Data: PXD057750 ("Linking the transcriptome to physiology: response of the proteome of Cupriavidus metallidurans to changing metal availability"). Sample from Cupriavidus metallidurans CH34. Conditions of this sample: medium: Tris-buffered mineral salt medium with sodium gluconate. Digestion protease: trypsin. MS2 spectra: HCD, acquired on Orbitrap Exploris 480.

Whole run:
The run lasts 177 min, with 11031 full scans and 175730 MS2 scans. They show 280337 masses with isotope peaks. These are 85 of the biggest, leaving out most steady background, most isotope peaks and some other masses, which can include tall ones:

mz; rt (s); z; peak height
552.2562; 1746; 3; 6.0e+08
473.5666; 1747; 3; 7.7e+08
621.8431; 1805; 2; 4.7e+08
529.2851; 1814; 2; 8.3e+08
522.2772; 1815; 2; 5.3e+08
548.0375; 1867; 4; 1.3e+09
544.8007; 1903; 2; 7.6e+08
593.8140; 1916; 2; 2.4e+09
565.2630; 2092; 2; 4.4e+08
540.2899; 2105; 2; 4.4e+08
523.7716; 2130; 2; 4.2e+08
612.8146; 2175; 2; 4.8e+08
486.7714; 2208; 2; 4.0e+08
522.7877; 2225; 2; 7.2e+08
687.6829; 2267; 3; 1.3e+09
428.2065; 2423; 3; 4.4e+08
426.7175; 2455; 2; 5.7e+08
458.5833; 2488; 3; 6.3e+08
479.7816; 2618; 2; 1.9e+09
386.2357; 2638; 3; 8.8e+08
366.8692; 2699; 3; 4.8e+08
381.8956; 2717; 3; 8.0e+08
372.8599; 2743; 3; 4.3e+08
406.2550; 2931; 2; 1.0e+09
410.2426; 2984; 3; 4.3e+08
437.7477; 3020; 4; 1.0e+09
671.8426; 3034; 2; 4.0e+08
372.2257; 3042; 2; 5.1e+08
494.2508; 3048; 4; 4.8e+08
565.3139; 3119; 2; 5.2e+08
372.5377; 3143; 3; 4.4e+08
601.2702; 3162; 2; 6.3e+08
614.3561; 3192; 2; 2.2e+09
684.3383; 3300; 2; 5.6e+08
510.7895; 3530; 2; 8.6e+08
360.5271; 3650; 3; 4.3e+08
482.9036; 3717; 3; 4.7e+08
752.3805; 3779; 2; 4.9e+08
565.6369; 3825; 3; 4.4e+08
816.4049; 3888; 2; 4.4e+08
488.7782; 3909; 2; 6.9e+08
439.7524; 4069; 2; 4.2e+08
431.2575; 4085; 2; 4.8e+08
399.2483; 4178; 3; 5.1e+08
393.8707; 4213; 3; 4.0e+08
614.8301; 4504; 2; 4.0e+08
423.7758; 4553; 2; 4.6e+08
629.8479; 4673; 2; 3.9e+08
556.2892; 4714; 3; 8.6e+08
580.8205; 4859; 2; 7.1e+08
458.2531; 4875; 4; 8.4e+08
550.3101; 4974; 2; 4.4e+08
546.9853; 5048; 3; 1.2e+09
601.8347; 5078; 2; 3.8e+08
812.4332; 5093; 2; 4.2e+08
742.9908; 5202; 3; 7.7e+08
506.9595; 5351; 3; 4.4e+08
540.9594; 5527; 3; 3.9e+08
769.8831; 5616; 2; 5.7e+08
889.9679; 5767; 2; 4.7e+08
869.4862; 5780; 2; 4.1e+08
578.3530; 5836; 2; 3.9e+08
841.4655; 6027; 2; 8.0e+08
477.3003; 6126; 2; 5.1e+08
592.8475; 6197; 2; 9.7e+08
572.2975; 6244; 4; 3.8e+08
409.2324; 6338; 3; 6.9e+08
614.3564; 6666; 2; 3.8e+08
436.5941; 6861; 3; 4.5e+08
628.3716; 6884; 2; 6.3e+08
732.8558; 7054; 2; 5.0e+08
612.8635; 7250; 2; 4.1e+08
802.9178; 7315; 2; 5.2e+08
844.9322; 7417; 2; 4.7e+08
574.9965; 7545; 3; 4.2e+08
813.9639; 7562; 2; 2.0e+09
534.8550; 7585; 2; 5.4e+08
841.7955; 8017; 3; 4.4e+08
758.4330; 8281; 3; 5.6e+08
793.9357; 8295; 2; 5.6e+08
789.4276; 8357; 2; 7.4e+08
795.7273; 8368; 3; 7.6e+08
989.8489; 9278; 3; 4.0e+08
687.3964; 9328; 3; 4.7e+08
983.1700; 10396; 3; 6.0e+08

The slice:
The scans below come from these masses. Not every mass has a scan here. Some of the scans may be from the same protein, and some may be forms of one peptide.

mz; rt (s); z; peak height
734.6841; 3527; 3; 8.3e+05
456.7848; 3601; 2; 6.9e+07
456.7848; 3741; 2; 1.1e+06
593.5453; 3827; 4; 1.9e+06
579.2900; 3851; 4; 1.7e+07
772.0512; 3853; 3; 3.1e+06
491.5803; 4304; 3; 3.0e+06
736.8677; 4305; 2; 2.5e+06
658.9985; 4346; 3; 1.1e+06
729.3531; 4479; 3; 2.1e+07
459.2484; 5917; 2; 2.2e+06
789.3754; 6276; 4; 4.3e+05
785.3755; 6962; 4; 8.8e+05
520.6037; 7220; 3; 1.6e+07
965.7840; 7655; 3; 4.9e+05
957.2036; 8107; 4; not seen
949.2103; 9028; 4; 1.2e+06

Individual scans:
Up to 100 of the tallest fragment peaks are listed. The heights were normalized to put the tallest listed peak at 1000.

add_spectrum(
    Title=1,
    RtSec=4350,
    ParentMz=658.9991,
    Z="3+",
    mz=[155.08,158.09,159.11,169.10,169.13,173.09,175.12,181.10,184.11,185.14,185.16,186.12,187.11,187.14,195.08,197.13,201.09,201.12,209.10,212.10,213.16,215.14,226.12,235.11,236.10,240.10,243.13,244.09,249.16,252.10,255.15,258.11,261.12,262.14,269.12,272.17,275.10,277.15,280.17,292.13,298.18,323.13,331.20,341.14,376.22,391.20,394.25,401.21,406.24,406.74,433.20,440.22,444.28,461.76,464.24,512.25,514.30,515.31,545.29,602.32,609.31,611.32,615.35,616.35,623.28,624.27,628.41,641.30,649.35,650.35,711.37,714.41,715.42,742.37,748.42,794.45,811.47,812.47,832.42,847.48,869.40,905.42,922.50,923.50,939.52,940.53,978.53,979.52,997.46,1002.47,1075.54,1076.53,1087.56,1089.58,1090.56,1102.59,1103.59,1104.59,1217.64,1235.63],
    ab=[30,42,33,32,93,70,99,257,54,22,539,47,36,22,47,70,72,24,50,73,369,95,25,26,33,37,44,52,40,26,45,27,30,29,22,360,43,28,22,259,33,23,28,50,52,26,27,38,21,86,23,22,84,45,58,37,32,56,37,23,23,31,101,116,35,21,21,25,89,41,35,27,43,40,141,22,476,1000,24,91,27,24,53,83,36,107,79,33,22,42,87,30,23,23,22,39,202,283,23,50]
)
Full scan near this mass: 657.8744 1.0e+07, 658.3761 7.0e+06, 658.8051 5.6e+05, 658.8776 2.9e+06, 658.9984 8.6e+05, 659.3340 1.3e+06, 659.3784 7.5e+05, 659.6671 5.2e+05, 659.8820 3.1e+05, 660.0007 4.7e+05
Peaks accounted for: 173.09 = y3-18(2+), 184.11 = a2, 195.08 = b2-17, 212.10 = b2, 252.10 = b3-17, 262.14 = y2, 269.12 = b3, 323.13 = b4-17, 464.24 = y4, 545.29 = y9-17(2+), 609.31 = y10-18(2+), 623.28 = b7-18, 624.27 = b7-17, 641.30 = b7, 649.35 = y5, 711.37 = y12(2+), 748.42 = y6, 847.48 = y7, 869.40 = b9, 978.53 = y8, 997.46 = b10, 1235.63 = y10
Sequence: NPGADVSVEQMVVK[+57.0215]TTDK - 40%
From: sn-glycerol-3-phosphate-binding periplasmic protein UgpB (ugpB, Q1LLP2), if the peptide is right

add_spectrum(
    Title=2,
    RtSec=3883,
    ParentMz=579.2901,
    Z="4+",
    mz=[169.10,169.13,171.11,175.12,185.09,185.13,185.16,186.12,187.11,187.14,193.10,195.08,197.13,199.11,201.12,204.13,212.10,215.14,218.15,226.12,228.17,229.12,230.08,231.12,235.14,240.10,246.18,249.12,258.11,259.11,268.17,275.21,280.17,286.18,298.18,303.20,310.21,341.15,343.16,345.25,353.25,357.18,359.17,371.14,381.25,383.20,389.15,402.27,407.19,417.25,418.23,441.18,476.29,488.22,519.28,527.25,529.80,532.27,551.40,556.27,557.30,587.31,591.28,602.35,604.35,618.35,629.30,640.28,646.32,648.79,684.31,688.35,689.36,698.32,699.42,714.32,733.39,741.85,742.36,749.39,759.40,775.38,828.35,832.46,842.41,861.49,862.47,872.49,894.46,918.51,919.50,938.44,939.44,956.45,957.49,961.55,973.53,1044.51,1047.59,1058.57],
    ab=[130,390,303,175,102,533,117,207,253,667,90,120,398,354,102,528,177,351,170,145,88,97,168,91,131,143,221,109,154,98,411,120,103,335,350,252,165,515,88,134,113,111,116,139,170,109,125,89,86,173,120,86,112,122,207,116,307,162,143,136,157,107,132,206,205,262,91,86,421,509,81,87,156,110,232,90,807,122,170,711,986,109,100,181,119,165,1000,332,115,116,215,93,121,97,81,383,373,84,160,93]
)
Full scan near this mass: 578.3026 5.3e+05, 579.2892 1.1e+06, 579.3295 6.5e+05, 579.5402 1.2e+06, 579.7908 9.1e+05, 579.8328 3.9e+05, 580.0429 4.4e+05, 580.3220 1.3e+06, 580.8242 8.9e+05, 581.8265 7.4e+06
Peaks accounted for: 199.11 = b2-17, 228.17 = y2-18, 246.18 = y2, 345.25 = y3, 476.29 = y4, 527.25 = b9(2+), 587.31 = y5-17, 591.28 = b11(2+), 604.35 = y5, 640.28 = b12-17(2+), 648.79 = b12(2+), 698.32 = b13(2+), 714.32 = b6, 733.39 = y6, 741.85 = b14(2+), 832.46 = y7, 842.41 = b7, 919.50 = y8, 938.44 = b8-18, 956.45 = b8
Sequence: KSGYYDKNPGADVSVEQMVVK - 99%
From: sn-glycerol-3-phosphate-binding periplasmic protein UgpB (ugpB, Q1LLP2)

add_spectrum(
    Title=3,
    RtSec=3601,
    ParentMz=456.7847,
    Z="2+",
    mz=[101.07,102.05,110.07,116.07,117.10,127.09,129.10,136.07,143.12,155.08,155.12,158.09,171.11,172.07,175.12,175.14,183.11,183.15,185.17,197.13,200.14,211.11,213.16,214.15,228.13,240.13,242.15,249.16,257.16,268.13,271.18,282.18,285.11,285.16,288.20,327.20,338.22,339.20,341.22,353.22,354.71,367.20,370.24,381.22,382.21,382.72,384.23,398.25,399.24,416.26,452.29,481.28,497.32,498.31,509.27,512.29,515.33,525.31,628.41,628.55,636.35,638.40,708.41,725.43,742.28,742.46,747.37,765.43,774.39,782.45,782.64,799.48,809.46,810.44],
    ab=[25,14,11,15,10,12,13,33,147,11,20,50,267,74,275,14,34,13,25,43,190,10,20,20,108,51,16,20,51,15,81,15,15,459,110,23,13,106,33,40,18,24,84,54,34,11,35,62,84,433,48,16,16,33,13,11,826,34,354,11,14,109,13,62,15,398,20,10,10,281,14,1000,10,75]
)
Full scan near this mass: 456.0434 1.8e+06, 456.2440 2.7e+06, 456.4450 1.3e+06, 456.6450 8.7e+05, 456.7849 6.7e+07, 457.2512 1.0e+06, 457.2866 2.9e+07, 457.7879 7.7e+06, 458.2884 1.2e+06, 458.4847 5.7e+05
Peaks accounted for: 101.07 = imm Q, 143.12 = a2, 158.09 = y1-17, 171.11 = b2, 172.07 = int(GN), 175.12 = y1, 185.17 = int(LV-28), 200.14 = int(NL-28), 213.16 = int(LV), 214.15 = int(QI-28), 228.13 = int(NL), 242.15 = int(QI), 257.16 = a3, 268.13 = b3-17, 271.18 = y2-17, 285.16 = b3, 288.20 = y2, 327.20 = int(NLV), 341.22 = int(LVQ), 384.23 = int(GNLV), 399.24 = y3-17, 416.26 = y3, 497.32 = y4-18, 498.31 = y4-17, 515.33 = y4, 628.41 = y5, 725.43 = y6-17, 742.46 = y6, 782.45 = y7-17, 799.48 = y7
Sequence: LGNLVQIR - 99%
From: sn-glycerol-3-phosphate-binding periplasmic protein UgpB (ugpB, Q1LLP2)

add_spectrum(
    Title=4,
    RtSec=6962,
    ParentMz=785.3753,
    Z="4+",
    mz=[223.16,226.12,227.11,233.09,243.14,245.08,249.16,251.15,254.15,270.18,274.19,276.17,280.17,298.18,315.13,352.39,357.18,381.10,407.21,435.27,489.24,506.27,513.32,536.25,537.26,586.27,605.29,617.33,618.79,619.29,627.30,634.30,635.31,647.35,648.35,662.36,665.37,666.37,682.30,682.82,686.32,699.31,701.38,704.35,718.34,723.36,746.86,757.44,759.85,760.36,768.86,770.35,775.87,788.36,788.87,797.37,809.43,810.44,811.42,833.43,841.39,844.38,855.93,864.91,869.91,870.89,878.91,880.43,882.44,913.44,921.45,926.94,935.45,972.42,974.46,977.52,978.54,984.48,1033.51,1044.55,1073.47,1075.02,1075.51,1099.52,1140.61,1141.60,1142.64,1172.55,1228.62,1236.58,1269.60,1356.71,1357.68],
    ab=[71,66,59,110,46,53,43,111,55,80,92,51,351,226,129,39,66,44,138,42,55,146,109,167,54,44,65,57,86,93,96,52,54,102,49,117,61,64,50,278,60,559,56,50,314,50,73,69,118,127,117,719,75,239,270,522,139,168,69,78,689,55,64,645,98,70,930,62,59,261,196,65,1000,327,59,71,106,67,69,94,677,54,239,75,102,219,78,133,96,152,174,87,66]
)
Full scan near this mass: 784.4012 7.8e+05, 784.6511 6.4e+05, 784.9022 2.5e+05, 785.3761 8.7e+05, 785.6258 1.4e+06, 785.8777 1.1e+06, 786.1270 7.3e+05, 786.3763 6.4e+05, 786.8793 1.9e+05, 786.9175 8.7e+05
Peaks accounted for: 227.11 = b2-17, 233.09 = int(TM), 276.17 = y2, 280.17 = int(PVT-18), 298.18 = int(PVT), 407.21 = y3, 536.25 = y4, 586.27 = b15(3+), 618.79 = b10(2+), 619.29 = b10(2+) 13C, 635.31 = y11(2+), 682.82 = b11(2+), 699.31 = y5, 718.34 = b12(2+), 759.85 = b13-18(2+), 768.86 = b13(2+), 770.35 = y6, 788.36 = b14-18(2+), 788.87 = b14-17(2+), 797.37 = b14(2+), 841.39 = y7, 869.91 = b15-18(2+), 878.91 = b15(2+), 913.44 = b8, 926.94 = b16-17(2+), 935.45 = b16(2+), 972.42 = y8, 1033.51 = b18(2+), 1073.47 = y9, 1075.02 = b19-18(2+), 1075.51 = b19-17(2+), 1099.52 = b9, 1172.55 = y10, 1236.58 = b10, 1269.60 = y11
Sequence: SRPEIQSDWHQATGYLPVTMAAYEMTR - 99%
From: sn-glycerol-3-phosphate-binding periplasmic protein UgpB (ugpB, Q1LLP2)

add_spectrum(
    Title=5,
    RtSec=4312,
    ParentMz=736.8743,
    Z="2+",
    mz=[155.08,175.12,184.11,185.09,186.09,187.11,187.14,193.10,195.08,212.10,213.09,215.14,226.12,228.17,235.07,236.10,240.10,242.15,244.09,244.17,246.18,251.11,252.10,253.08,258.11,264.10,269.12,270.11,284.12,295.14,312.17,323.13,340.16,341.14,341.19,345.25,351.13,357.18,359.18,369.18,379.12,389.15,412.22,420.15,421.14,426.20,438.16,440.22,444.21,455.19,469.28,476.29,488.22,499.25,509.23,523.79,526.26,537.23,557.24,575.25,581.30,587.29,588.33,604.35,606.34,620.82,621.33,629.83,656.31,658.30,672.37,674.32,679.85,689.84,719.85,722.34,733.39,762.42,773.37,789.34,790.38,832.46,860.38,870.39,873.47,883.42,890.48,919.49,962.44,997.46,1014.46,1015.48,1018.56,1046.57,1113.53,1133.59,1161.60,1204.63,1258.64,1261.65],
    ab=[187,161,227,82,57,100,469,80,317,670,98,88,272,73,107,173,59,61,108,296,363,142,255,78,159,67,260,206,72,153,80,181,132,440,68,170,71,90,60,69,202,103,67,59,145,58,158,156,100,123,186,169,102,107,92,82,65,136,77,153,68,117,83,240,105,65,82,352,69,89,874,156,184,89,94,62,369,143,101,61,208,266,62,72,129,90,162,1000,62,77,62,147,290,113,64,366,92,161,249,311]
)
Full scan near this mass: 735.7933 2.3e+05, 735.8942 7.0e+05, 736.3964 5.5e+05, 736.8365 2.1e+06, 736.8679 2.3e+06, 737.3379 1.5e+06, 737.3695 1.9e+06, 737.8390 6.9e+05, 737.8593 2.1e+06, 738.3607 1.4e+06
Relative to scan 2, this peptide measures about 841.40 Da lighter. Recurring here: scan 2's y2, y3, y4, y5, y6, y7 and y8.
Peaks accounted for: 155.08 = int(PG), 184.11 = a2, 187.11 = int(VS), 195.08 = b2-17, 212.10 = b2, 226.12 = int(PGA), 228.17 = y2-18, 240.10 = int(EQ-18), 244.09 = int(GAD), 246.18 = y2, 251.11 = b3-18, 252.10 = b3-17, 258.11 = int(EQ), 269.12 = b3, 312.17 = a4, 323.13 = b4-17, 340.16 = b4, 345.25 = y3, 357.18 = int(VEQ), 359.18 = int(QMV), 389.15 = int(EQM), 438.16 = b5-17, 440.22 = int(PGADV), 444.21 = int(SVEQ), 455.19 = b5, 476.29 = y4, 488.22 = int(VEQM), 537.23 = b6-17, 604.35 = y5, 679.85 = y13(2+), 722.34 = b8-18, 733.39 = y6, 832.46 = y7, 919.49 = y8, 997.46 = b10, 1018.56 = y9, 1133.59 = y10, 1204.63 = y11, 1261.65 = y12
Sequence: NPGADVSVEQMVVK - 99%
From: sn-glycerol-3-phosphate-binding periplasmic protein UgpB (ugpB, Q1LLP2)

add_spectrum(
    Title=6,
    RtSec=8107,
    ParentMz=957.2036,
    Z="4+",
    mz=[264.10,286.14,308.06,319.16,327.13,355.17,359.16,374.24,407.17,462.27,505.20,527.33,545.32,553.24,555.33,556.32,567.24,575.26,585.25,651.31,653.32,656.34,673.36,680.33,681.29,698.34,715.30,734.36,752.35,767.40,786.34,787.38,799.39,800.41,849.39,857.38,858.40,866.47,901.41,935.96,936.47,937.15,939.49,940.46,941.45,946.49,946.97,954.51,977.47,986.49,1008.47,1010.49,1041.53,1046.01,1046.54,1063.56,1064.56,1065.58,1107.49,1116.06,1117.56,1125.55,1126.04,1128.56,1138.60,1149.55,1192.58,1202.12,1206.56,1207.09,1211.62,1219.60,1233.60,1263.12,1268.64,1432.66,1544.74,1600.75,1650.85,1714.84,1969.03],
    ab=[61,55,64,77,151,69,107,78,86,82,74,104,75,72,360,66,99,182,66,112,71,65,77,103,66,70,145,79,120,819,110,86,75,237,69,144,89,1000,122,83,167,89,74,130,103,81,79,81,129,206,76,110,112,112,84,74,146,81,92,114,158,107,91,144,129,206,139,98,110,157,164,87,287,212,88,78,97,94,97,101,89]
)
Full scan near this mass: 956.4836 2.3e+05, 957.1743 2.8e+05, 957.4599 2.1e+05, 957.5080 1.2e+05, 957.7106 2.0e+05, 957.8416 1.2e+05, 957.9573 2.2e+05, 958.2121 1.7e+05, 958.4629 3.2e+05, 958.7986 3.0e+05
Peaks accounted for: 553.24 = y9(2+), 651.31 = y11(2+), 656.34 = b5, 715.30 = y5, 786.34 = y6, 857.38 = y7, 858.40 = y29(4+), 1010.49 = b16(2+), 1046.01 = b17(2+), 1125.55 = b9, 1206.56 = b20(2+), 1263.12 = b21(2+)
Sequence: FFTFLSRPEIQSDWHQATGYLPVTM[+15.9949]AAYEM[+15.9949]TR - 90%
From: sn-glycerol-3-phosphate-binding periplasmic protein UgpB (ugpB, Q1LLP2)

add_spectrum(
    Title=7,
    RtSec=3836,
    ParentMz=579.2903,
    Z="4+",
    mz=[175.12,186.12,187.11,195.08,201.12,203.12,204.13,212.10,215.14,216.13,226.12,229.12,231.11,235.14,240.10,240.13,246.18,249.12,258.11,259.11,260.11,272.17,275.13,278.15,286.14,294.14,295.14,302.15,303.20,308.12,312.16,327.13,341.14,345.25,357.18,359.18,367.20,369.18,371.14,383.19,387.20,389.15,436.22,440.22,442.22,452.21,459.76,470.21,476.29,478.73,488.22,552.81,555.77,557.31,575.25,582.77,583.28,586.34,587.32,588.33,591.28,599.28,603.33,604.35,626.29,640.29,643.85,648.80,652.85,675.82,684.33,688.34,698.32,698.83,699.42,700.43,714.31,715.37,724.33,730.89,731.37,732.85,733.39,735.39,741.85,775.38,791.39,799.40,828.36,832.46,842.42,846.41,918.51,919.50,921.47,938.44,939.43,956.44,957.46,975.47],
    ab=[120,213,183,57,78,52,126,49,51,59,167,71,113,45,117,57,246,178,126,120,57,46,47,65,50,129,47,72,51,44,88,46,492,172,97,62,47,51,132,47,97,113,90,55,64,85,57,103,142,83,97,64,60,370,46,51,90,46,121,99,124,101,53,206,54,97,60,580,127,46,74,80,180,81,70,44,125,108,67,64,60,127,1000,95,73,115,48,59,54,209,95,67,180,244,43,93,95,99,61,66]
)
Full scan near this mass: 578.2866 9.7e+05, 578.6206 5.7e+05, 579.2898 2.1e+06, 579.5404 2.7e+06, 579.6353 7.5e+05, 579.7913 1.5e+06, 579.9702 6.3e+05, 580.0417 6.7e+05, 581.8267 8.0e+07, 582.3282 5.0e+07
The same precursor as scan 2. The peaks in common include that scan's b14(2+), y2, y3, y4, y5, y6, y7 and y8.
Peaks accounted for: 187.11 = int(VS), 201.12 = int(VE-28), 203.12 = int(MV-28), 212.10 = int(NP), 216.13 = b2, 226.12 = int(PGA), 229.12 = int(VE), 231.11 = int(MV), 240.10 = int(EQ-18), 246.18 = y2, 258.11 = int(EQ), 260.11 = int(QM), 286.14 = int(ADV), 308.12 = int(SGY), 341.14 = int(PGAD), 345.25 = y3, 357.18 = int(VEQ), 359.18 = int(QMV), 367.20 = y6(2+), 389.15 = int(EQM), 436.22 = b4, 470.21 = b8-17(2+), 476.29 = y4, 478.73 = b8(2+), 488.22 = int(VEQM), 555.77 = b10(2+), 582.77 = b11-17(2+), 587.32 = y5-17, 591.28 = b11(2+), 599.28 = b5, 604.35 = y5, 640.29 = b12-17(2+), 648.80 = b12(2+), 698.32 = b13(2+), 714.31 = b6, 715.37 = y6-18, 732.85 = b14-18(2+), 733.39 = y6, 741.85 = b14(2+), 791.39 = b15(2+), 832.46 = y7, 842.42 = b7, 919.50 = y8, 938.44 = b8-18, 939.43 = b8-17, 956.44 = b8
Sequence: KSGYYDKNPGADVSVEQMVVK - 99%
From: sn-glycerol-3-phosphate-binding periplasmic protein UgpB (ugpB, Q1LLP2)

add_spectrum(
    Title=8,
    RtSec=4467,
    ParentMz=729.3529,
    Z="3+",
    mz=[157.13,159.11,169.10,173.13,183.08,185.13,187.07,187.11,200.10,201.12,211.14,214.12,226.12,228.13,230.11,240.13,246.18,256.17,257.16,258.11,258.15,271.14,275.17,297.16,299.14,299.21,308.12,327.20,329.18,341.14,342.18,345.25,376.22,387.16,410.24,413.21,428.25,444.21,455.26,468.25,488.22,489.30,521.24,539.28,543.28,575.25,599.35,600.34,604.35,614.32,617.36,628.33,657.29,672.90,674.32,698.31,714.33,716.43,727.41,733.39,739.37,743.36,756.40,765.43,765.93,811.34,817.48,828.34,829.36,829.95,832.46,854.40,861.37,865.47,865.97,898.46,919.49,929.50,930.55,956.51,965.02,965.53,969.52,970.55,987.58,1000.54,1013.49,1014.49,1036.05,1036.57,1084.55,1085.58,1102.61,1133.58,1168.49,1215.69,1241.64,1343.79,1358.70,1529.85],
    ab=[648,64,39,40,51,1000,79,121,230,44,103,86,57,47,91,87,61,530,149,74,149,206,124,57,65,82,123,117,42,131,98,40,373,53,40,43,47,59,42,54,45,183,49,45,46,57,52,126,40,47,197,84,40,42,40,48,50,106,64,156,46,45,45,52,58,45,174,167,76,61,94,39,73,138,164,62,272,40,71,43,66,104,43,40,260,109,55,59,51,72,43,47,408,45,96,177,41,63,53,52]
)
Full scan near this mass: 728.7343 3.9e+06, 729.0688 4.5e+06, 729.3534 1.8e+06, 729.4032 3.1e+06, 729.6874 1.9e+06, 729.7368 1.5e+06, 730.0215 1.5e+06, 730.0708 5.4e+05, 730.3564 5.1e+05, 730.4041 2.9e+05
Against scan 2, this peptide measures about 128.09 Da lighter. The peaks in common include scan 2's y2, y3, y5, y6, y7 and y8. Shifted by that mass: that scan's b8 to 828.34 (b7 here).
Peaks accounted for: 173.13 = y3(2+), 246.18 = y2, 308.12 = b3, 345.25 = y3, 604.35 = y5, 733.39 = y6, 828.34 = b7, 832.46 = y7, 919.49 = y8, 1000.54 = y9-18, 1133.58 = y10, 1168.49 = b11, 1358.70 = y13
Sequence: SGYYDKNPGADVSVEQMVVK - 90%
From: sn-glycerol-3-phosphate-binding periplasmic protein UgpB (ugpB, Q1LLP2)

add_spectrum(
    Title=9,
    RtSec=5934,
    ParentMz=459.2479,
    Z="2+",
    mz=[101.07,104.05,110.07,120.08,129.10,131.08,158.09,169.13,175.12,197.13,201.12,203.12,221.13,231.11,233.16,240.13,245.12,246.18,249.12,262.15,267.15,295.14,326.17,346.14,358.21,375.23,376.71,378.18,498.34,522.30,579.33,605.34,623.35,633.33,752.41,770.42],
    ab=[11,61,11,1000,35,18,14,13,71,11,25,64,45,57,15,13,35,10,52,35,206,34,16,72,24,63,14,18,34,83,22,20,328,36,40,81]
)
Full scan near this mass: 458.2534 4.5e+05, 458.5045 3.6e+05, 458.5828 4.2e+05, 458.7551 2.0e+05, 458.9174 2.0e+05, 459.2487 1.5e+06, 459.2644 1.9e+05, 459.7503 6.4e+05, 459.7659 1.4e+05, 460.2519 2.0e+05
Peaks accounted for: 120.08 = imm F, 158.09 = y1-17, 175.12 = y1, 201.12 = int(LS), 221.13 = int(FT-28), 231.11 = int(FT-18), 245.12 = y2-17, 249.12 = int(FT), 262.15 = y2, 267.15 = a2, 295.14 = b2, 358.21 = y3-17, 375.23 = y3, 376.71 = y6-18(2+), 378.18 = b3-18, 522.30 = y4, 605.34 = y5-18, 623.35 = y5, 752.41 = y6-18, 770.42 = y6
Sequence: FFTFLSR - 99%
From: sn-glycerol-3-phosphate-binding periplasmic protein UgpB (ugpB, Q1LLP2)

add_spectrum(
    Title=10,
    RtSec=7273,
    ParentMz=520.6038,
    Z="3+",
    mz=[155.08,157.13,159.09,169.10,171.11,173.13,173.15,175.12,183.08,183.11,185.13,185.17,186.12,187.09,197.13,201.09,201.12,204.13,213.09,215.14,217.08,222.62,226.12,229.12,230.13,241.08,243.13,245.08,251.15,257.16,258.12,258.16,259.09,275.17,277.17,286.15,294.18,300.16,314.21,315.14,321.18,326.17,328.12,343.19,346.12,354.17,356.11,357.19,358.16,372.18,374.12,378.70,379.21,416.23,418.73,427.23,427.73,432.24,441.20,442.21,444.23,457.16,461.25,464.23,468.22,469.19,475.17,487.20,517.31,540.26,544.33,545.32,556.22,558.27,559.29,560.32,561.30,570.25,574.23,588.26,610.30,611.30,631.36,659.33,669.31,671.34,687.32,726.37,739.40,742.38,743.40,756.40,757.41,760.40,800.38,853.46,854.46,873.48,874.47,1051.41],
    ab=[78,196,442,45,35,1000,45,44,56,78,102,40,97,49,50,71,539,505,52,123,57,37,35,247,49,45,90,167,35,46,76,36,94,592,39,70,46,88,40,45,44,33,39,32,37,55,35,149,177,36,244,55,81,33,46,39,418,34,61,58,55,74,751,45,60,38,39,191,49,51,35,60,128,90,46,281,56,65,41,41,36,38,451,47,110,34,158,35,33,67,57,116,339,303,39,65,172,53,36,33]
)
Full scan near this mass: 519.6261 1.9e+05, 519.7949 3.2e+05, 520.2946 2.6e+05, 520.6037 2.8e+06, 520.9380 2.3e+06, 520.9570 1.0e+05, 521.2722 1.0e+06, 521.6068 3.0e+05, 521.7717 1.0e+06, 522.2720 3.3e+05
Peaks accounted for: 159.09 = imm W, 171.11 = int(AV), 173.13 = a2, 183.08 = int(EA-18), 183.11 = b2-18, 186.12 = y2-18, 201.09 = int(EA), 201.12 = b2, 204.13 = y2, 215.14 = int(EL-28), 217.08 = int(DE-28), 222.62 = y4-17(2+), 229.12 = int(ID), 230.13 = int(WA-28), 241.08 = int(EE-18), 243.13 = int(EL), 245.08 = int(DE), 257.16 = y3-18, 258.12 = int(WA), 258.16 = int(VW-28), 259.09 = int(EE), 275.17 = y3, 286.15 = int(VW), 300.16 = int(EAV), 314.21 = b3, 315.14 = int(WAG), 356.11 = int(DEE-18), 357.19 = int(AVW), 372.18 = int(EEL), 374.12 = int(DEE), 444.23 = y4-17, 461.25 = y4, 487.20 = int(IDEE), 540.26 = b5-18, 558.27 = b5, 560.32 = y5, 631.36 = y6, 669.31 = b6-18, 671.34 = y12-18(2+), 687.32 = b6, 742.38 = y7-18, 760.40 = y7, 873.48 = y8
Sequence: TVIDEELEAVWAGK - 99%
From: sn-glycerol-3-phosphate-binding periplasmic protein UgpB (ugpB, Q1LLP2)

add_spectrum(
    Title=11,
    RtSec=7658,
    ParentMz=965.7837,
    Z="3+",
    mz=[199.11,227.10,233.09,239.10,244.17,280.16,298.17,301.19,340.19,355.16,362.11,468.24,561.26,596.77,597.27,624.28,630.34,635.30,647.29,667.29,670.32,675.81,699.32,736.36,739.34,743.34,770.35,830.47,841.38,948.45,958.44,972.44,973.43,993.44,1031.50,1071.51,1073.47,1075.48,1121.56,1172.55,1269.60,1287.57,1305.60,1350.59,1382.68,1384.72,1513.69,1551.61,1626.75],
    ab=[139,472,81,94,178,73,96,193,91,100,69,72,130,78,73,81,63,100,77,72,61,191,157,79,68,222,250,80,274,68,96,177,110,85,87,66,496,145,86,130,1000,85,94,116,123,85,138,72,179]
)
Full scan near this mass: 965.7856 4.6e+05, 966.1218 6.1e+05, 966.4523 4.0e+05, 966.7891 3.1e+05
Relative to scan 4, the neutral mass is about 243.14 Da lighter. Shared peaks include scan 4's y5, y6, y7, y8, y9, y10, y11 and y11(2+). Shifted by that mass, divided by the ion's charge: that scan's b10 to 993.44 (b8 here), b11(2+) to 561.26 (b9(2+) here), b12(2+) to 596.77 (b10(2+) here), b13(2+) to 647.29 (b11(2+) here), b14(2+) to 675.81 (b12(2+) here).
Peaks accounted for: 199.11 = a2, 227.10 = b2, 233.09 = int(TM), 280.16 = int(PVT-18), 298.17 = int(PVT), 340.19 = b3, 468.24 = b4, 561.26 = b9(2+), 596.77 = b10(2+), 635.30 = y11(2+), 647.29 = b11(2+), 667.29 = b12-17(2+), 675.81 = b12(2+), 699.32 = y5, 770.35 = y6, 841.38 = y7, 972.44 = y8, 993.44 = b8, 1073.47 = y9, 1172.55 = y10, 1269.60 = y11, 1350.59 = b12, 1382.68 = y12, 1513.69 = b13, 1626.75 = b14
Sequence: PEIQSDWHQATGYLPVTMAAYEMTR - 99%
From: sn-glycerol-3-phosphate-binding periplasmic protein UgpB (ugpB, Q1LLP2)

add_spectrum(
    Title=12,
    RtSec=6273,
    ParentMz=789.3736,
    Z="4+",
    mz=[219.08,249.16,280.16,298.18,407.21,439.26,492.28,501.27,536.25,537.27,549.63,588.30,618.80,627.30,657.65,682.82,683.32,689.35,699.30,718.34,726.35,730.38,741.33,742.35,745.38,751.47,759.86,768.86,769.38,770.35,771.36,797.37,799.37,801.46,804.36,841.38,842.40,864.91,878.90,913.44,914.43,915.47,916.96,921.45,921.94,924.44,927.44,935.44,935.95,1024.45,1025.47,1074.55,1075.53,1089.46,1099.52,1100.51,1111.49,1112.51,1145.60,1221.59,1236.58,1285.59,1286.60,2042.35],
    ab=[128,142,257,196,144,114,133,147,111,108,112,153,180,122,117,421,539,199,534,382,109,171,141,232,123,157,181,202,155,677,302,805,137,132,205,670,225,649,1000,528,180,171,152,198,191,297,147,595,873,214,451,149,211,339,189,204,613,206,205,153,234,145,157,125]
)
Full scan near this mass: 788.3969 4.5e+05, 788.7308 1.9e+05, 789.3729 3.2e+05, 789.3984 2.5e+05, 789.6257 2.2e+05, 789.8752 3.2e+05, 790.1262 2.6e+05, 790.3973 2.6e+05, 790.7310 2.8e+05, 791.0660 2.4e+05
Relative to scan 4, this peptide measures about 15.99 Da heavier. Recurring here: that scan's b14(2+), b15(2+), b16(2+), y3, y4, y5, y6 and y7. Shifted by that mass: that scan's y9 to 1089.46, y11 to 1285.59.
Peaks accounted for: 219.08 = int(M[+15.9949]A), 280.16 = int(PVT-18), 298.18 = int(PVT), 407.21 = y3, 536.25 = y4, 618.80 = b10(2+), 682.82 = b11(2+), 683.32 = b11(2+) 13C, 689.35 = b18(3+), 699.30 = y5, 718.34 = b12(2+), 759.86 = b13-18(2+), 768.86 = b13(2+), 770.35 = y6, 797.37 = b14(2+), 841.38 = y7, 878.90 = b15(2+), 913.44 = b8, 935.44 = b16(2+), 935.95 = b16(2+) 13C, 1025.47 = y9-64, 1075.53 = b19-17(2+), 1089.46 = y9, 1099.52 = b9, 1100.51 = b9 13C, 1112.51 = y19-18(2+), 1221.59 = y11-64, 1236.58 = b10, 1285.59 = y11, 1286.60 = y22(2+)
Sequence: SRPEIQSDWHQATGYLPVTM[+15.9949]AAYEMTR - 99%
From: sn-glycerol-3-phosphate-binding periplasmic protein UgpB (ugpB, Q1LLP2)

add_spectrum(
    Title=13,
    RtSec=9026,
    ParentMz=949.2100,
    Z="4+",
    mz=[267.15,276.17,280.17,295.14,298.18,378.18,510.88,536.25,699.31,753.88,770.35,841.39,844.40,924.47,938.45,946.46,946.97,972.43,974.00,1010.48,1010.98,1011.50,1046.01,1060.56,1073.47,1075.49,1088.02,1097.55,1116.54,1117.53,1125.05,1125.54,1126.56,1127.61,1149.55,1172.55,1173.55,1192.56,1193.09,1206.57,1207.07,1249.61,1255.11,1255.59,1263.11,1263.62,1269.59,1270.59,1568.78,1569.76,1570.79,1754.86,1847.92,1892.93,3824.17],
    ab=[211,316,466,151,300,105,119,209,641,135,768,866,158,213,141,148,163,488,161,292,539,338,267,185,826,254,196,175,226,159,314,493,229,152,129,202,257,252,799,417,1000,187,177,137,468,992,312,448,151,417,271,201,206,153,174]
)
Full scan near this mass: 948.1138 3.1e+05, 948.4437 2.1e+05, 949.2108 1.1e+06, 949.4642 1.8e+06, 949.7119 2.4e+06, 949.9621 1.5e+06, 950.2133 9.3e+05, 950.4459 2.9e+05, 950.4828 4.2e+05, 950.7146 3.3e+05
Against scan 6, this peptide measures about 31.97 Da lighter. The peaks in common include scan 6's b16(2+), b17(2+), b20(2+) and b21(2+).
Peaks accounted for: 267.15 = a2, 276.17 = y2, 280.17 = int(PVT-18), 295.14 = b2, 298.18 = int(PVT), 378.18 = b3-18, 536.25 = y4, 699.31 = y5, 770.35 = y6, 841.39 = y7, 946.46 = b15(2+), 972.43 = y8, 1010.48 = b16(2+), 1010.98 = b16(2+) 13C, 1011.50 = y18-18(2+), 1046.01 = b17(2+), 1073.47 = y9, 1088.02 = b18-17(2+), 1116.54 = b19-17(2+), 1125.05 = b19(2+), 1125.54 = b19(2+) 13C, 1172.55 = y10, 1173.55 = b30(3+), 1206.57 = b20(2+), 1207.07 = b20(2+) 13C, 1263.11 = b21(2+), 1269.59 = y11, 1270.59 = y11 13C, 1568.78 = b13, 1569.76 = y27(2+), 1754.86 = b14
Sequence: FFTFLSRPEIQSDWHQATGYLPVTMAAYEMTR - 99%
From: sn-glycerol-3-phosphate-binding periplasmic protein UgpB (ugpB, Q1LLP2)

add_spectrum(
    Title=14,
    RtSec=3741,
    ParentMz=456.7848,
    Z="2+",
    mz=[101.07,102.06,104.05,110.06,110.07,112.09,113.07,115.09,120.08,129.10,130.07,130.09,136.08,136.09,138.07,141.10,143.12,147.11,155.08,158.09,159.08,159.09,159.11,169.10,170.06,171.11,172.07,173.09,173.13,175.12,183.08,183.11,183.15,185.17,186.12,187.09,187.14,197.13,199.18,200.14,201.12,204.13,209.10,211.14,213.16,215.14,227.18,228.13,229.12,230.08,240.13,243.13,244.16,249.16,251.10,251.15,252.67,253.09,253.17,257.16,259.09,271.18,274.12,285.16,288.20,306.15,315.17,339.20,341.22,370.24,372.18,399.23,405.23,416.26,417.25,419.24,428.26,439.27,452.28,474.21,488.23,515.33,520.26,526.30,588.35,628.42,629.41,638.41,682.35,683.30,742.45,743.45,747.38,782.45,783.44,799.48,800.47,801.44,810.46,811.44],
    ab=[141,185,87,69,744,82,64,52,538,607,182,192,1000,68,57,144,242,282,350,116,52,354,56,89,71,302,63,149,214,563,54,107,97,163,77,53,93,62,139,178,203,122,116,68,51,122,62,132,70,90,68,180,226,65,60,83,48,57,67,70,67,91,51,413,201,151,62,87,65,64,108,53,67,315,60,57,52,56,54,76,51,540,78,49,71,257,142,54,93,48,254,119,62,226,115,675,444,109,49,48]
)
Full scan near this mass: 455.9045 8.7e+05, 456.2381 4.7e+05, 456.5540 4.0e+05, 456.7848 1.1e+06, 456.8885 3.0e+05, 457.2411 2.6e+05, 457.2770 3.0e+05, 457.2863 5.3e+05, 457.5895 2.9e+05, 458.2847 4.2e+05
Same precursor as scan 3, but 2 min later. Recurring here: scan 3's b3, y1, y2, y3, y4, y5, y6 and y7.
Peaks accounted for: 101.07 = imm Q, 112.09 = imm R-17, 143.12 = a2, 158.09 = y1-17, 171.11 = b2, 175.12 = y1, 257.16 = a3, 271.18 = y2-17, 285.16 = b3, 288.20 = y2, 341.22 = int(LVQ), 399.23 = y3-17, 416.26 = y3, 515.33 = y4, 628.42 = y5, 742.45 = y6, 782.45 = y7-17, 799.48 = y7
Sequence: LGNLVQIR - 99%
From: sn-glycerol-3-phosphate-binding periplasmic protein UgpB (ugpB, Q1LLP2)

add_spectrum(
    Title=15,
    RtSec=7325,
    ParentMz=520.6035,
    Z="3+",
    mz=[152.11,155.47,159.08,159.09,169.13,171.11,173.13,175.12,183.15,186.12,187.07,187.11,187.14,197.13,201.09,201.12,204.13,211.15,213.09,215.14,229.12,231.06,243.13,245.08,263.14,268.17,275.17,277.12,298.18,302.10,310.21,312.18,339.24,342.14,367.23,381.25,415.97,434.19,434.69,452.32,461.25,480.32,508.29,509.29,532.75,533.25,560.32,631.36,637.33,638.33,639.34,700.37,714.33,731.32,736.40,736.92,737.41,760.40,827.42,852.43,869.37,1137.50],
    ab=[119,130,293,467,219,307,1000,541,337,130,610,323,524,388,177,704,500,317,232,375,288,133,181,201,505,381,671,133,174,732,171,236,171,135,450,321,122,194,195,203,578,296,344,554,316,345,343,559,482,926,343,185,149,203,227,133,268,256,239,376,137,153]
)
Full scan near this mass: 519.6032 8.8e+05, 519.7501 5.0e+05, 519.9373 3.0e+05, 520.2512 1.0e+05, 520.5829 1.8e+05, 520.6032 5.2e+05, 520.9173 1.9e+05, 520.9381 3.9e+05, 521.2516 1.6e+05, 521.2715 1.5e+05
The same precursor as scan 10. Shared peaks include scan 10's b2, y2, y3, y4, y5, y6 and y7.
Peaks accounted for: 159.09 = imm W, 173.13 = a2, 186.12 = y2-18, 187.11 = y2-17, 201.12 = b2, 204.13 = y2, 275.17 = y3, 461.25 = y4, 560.32 = y5, 631.36 = y6, 760.40 = y7
Sequence: TVIDEELEAVWAGK - 99%
From: sn-glycerol-3-phosphate-binding periplasmic protein UgpB (ugpB, Q1LLP2)

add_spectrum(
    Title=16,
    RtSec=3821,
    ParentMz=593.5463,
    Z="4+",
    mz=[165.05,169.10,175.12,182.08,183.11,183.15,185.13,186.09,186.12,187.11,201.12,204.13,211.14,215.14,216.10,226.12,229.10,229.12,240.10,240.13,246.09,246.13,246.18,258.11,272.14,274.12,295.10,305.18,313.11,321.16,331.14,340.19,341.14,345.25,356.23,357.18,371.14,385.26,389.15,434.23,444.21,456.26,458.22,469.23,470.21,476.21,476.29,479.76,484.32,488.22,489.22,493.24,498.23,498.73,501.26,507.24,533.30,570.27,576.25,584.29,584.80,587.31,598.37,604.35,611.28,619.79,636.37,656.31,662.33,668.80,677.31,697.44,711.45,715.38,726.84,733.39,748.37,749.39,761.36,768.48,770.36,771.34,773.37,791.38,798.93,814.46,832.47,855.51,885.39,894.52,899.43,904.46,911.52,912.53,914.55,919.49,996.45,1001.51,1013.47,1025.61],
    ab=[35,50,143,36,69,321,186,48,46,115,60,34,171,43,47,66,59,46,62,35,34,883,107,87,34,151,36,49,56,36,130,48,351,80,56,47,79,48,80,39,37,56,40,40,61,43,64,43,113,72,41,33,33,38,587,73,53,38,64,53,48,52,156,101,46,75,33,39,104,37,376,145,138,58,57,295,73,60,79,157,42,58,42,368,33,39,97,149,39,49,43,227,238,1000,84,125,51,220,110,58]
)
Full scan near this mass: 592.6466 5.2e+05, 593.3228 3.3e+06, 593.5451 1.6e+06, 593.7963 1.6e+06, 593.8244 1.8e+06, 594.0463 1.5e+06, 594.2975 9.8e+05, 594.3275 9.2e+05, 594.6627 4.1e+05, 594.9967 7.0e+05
Relative to scan 7, this peptide measures about 57.02 Da heavier. Recurring here: scan 7's y3, y4, y5, y6, y7 and y8. Shifted by that mass: that scan's b4 to 493.24, b5 to 656.31, b6 to 771.34, b7 to 899.43, b8 to 1013.47.
Peaks accounted for: 226.12 = int(PGA), 341.14 = int(PGAD), 345.25 = y3, 357.18 = int(VEQ), 371.14 = int(EQM-18), 389.15 = int(EQM), 444.21 = int(SVEQ), 476.21 = b4-17, 476.29 = y4, 488.22 = int(VEQM), 493.24 = b4, 498.23 = b8-18(2+), 498.73 = b8-17(2+), 507.24 = b8(2+), 604.35 = y5, 611.28 = b11-17(2+), 619.79 = b11(2+), 656.31 = b5, 668.80 = b12-17(2+), 677.31 = b12(2+), 715.38 = y6-18, 726.84 = b13(2+), 733.39 = y6, 761.36 = b14-18(2+), 770.36 = b14(2+), 771.34 = b6, 832.47 = y7, 899.43 = b7, 919.49 = y8, 996.45 = b8-17, 1013.47 = b8
Sequence: K[+57.0215]SGYYDKNPGADVSVEQMVVK - 70%
From: sn-glycerol-3-phosphate-binding periplasmic protein UgpB (ugpB, Q1LLP2), if the peptide is right

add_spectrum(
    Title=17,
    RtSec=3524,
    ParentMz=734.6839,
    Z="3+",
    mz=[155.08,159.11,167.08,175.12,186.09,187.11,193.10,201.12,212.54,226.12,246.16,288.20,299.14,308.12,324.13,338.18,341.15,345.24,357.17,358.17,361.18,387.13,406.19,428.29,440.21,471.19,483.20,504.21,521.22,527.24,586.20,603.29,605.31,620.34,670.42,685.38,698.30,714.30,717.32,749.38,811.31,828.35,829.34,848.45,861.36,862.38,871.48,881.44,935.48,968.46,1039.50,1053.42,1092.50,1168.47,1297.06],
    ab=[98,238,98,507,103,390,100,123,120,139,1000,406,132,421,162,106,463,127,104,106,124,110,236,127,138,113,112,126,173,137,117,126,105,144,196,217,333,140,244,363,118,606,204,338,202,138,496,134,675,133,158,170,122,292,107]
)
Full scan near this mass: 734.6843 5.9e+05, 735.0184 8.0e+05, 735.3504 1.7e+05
Against scan 8, the neutral mass is about 15.99 Da heavier. Recurring here: scan 8's b3, b7, b11 and y3. Shifted by that mass: that scan's y5 to 620.34, y6 to 749.38, y7 to 848.45, y8 to 935.48.
Peaks accounted for: 226.12 = int(PGA), 308.12 = b3, 345.24 = y3, 357.17 = int(VEQ), 358.17 = int(DKN), 440.21 = int(PGADV), 471.19 = b4, 483.20 = b9-17(2+), 504.21 = int(VEQM[+15.9949]), 527.24 = b10(2+), 586.20 = b5, 620.34 = y5, 714.30 = b6, 749.38 = y6, 811.31 = b7-17, 828.35 = b7, 848.45 = y7, 871.48 = y8-64, 935.48 = y8, 1168.47 = b11
Sequence: SGYYDKNPGADVSVEQM[+15.9949]VVK - 99%
From: sn-glycerol-3-phosphate-binding periplasmic protein UgpB (ugpB, Q1LLP2)

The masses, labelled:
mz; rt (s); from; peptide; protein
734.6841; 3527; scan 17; SGYYDKNPGADVSVEQM[+15.9949]VVK; ugpB
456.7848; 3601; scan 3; LGNLVQIR; ugpB
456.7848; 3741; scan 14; LGNLVQIR; ugpB
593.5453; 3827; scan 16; K[+57.0215]SGYYDKNPGADVSVEQMVVK (uncertain); ugpB, if the peptide is right
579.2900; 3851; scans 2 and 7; KSGYYDKNPGADVSVEQMVVK; ugpB
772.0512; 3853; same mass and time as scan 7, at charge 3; KSGYYDKNPGADVSVEQMVVK; ugpB
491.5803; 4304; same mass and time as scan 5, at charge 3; NPGADVSVEQMVVK; ugpB
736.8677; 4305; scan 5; NPGADVSVEQMVVK; ugpB
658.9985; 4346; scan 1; NPGADVSVEQMVVK[+57.0215]TTDK (only a guess); ugpB, if the peptide is right
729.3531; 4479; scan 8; SGYYDKNPGADVSVEQMVVK; ugpB
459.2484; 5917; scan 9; FFTFLSR; ugpB
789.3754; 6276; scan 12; SRPEIQSDWHQATGYLPVTM[+15.9949]AAYEMTR; ugpB
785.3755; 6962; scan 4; SRPEIQSDWHQATGYLPVTMAAYEMTR; ugpB
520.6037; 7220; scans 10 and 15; TVIDEELEAVWAGK; ugpB
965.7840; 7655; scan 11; PEIQSDWHQATGYLPVTMAAYEMTR; ugpB
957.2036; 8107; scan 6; FFTFLSRPEIQSDWHQATGYLPVTM[+15.9949]AAYEM[+15.9949]TR; ugpB
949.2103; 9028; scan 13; FFTFLSRPEIQSDWHQATGYLPVTMAAYEMTR; ugpB

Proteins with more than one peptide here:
- Scans 2, 3, 4, 5, 6, 7, 8, 9, 10, 11, 12, 13, 14, 15 and 17: 9 peptides of sn-glycerol-3-phosphate-binding periplasmic protein UgpB (ugpB, Q1LLP2). These scans cover residues 326-378 and 388-409 of its 436 residues. Scans 1 and 16 may belong here too.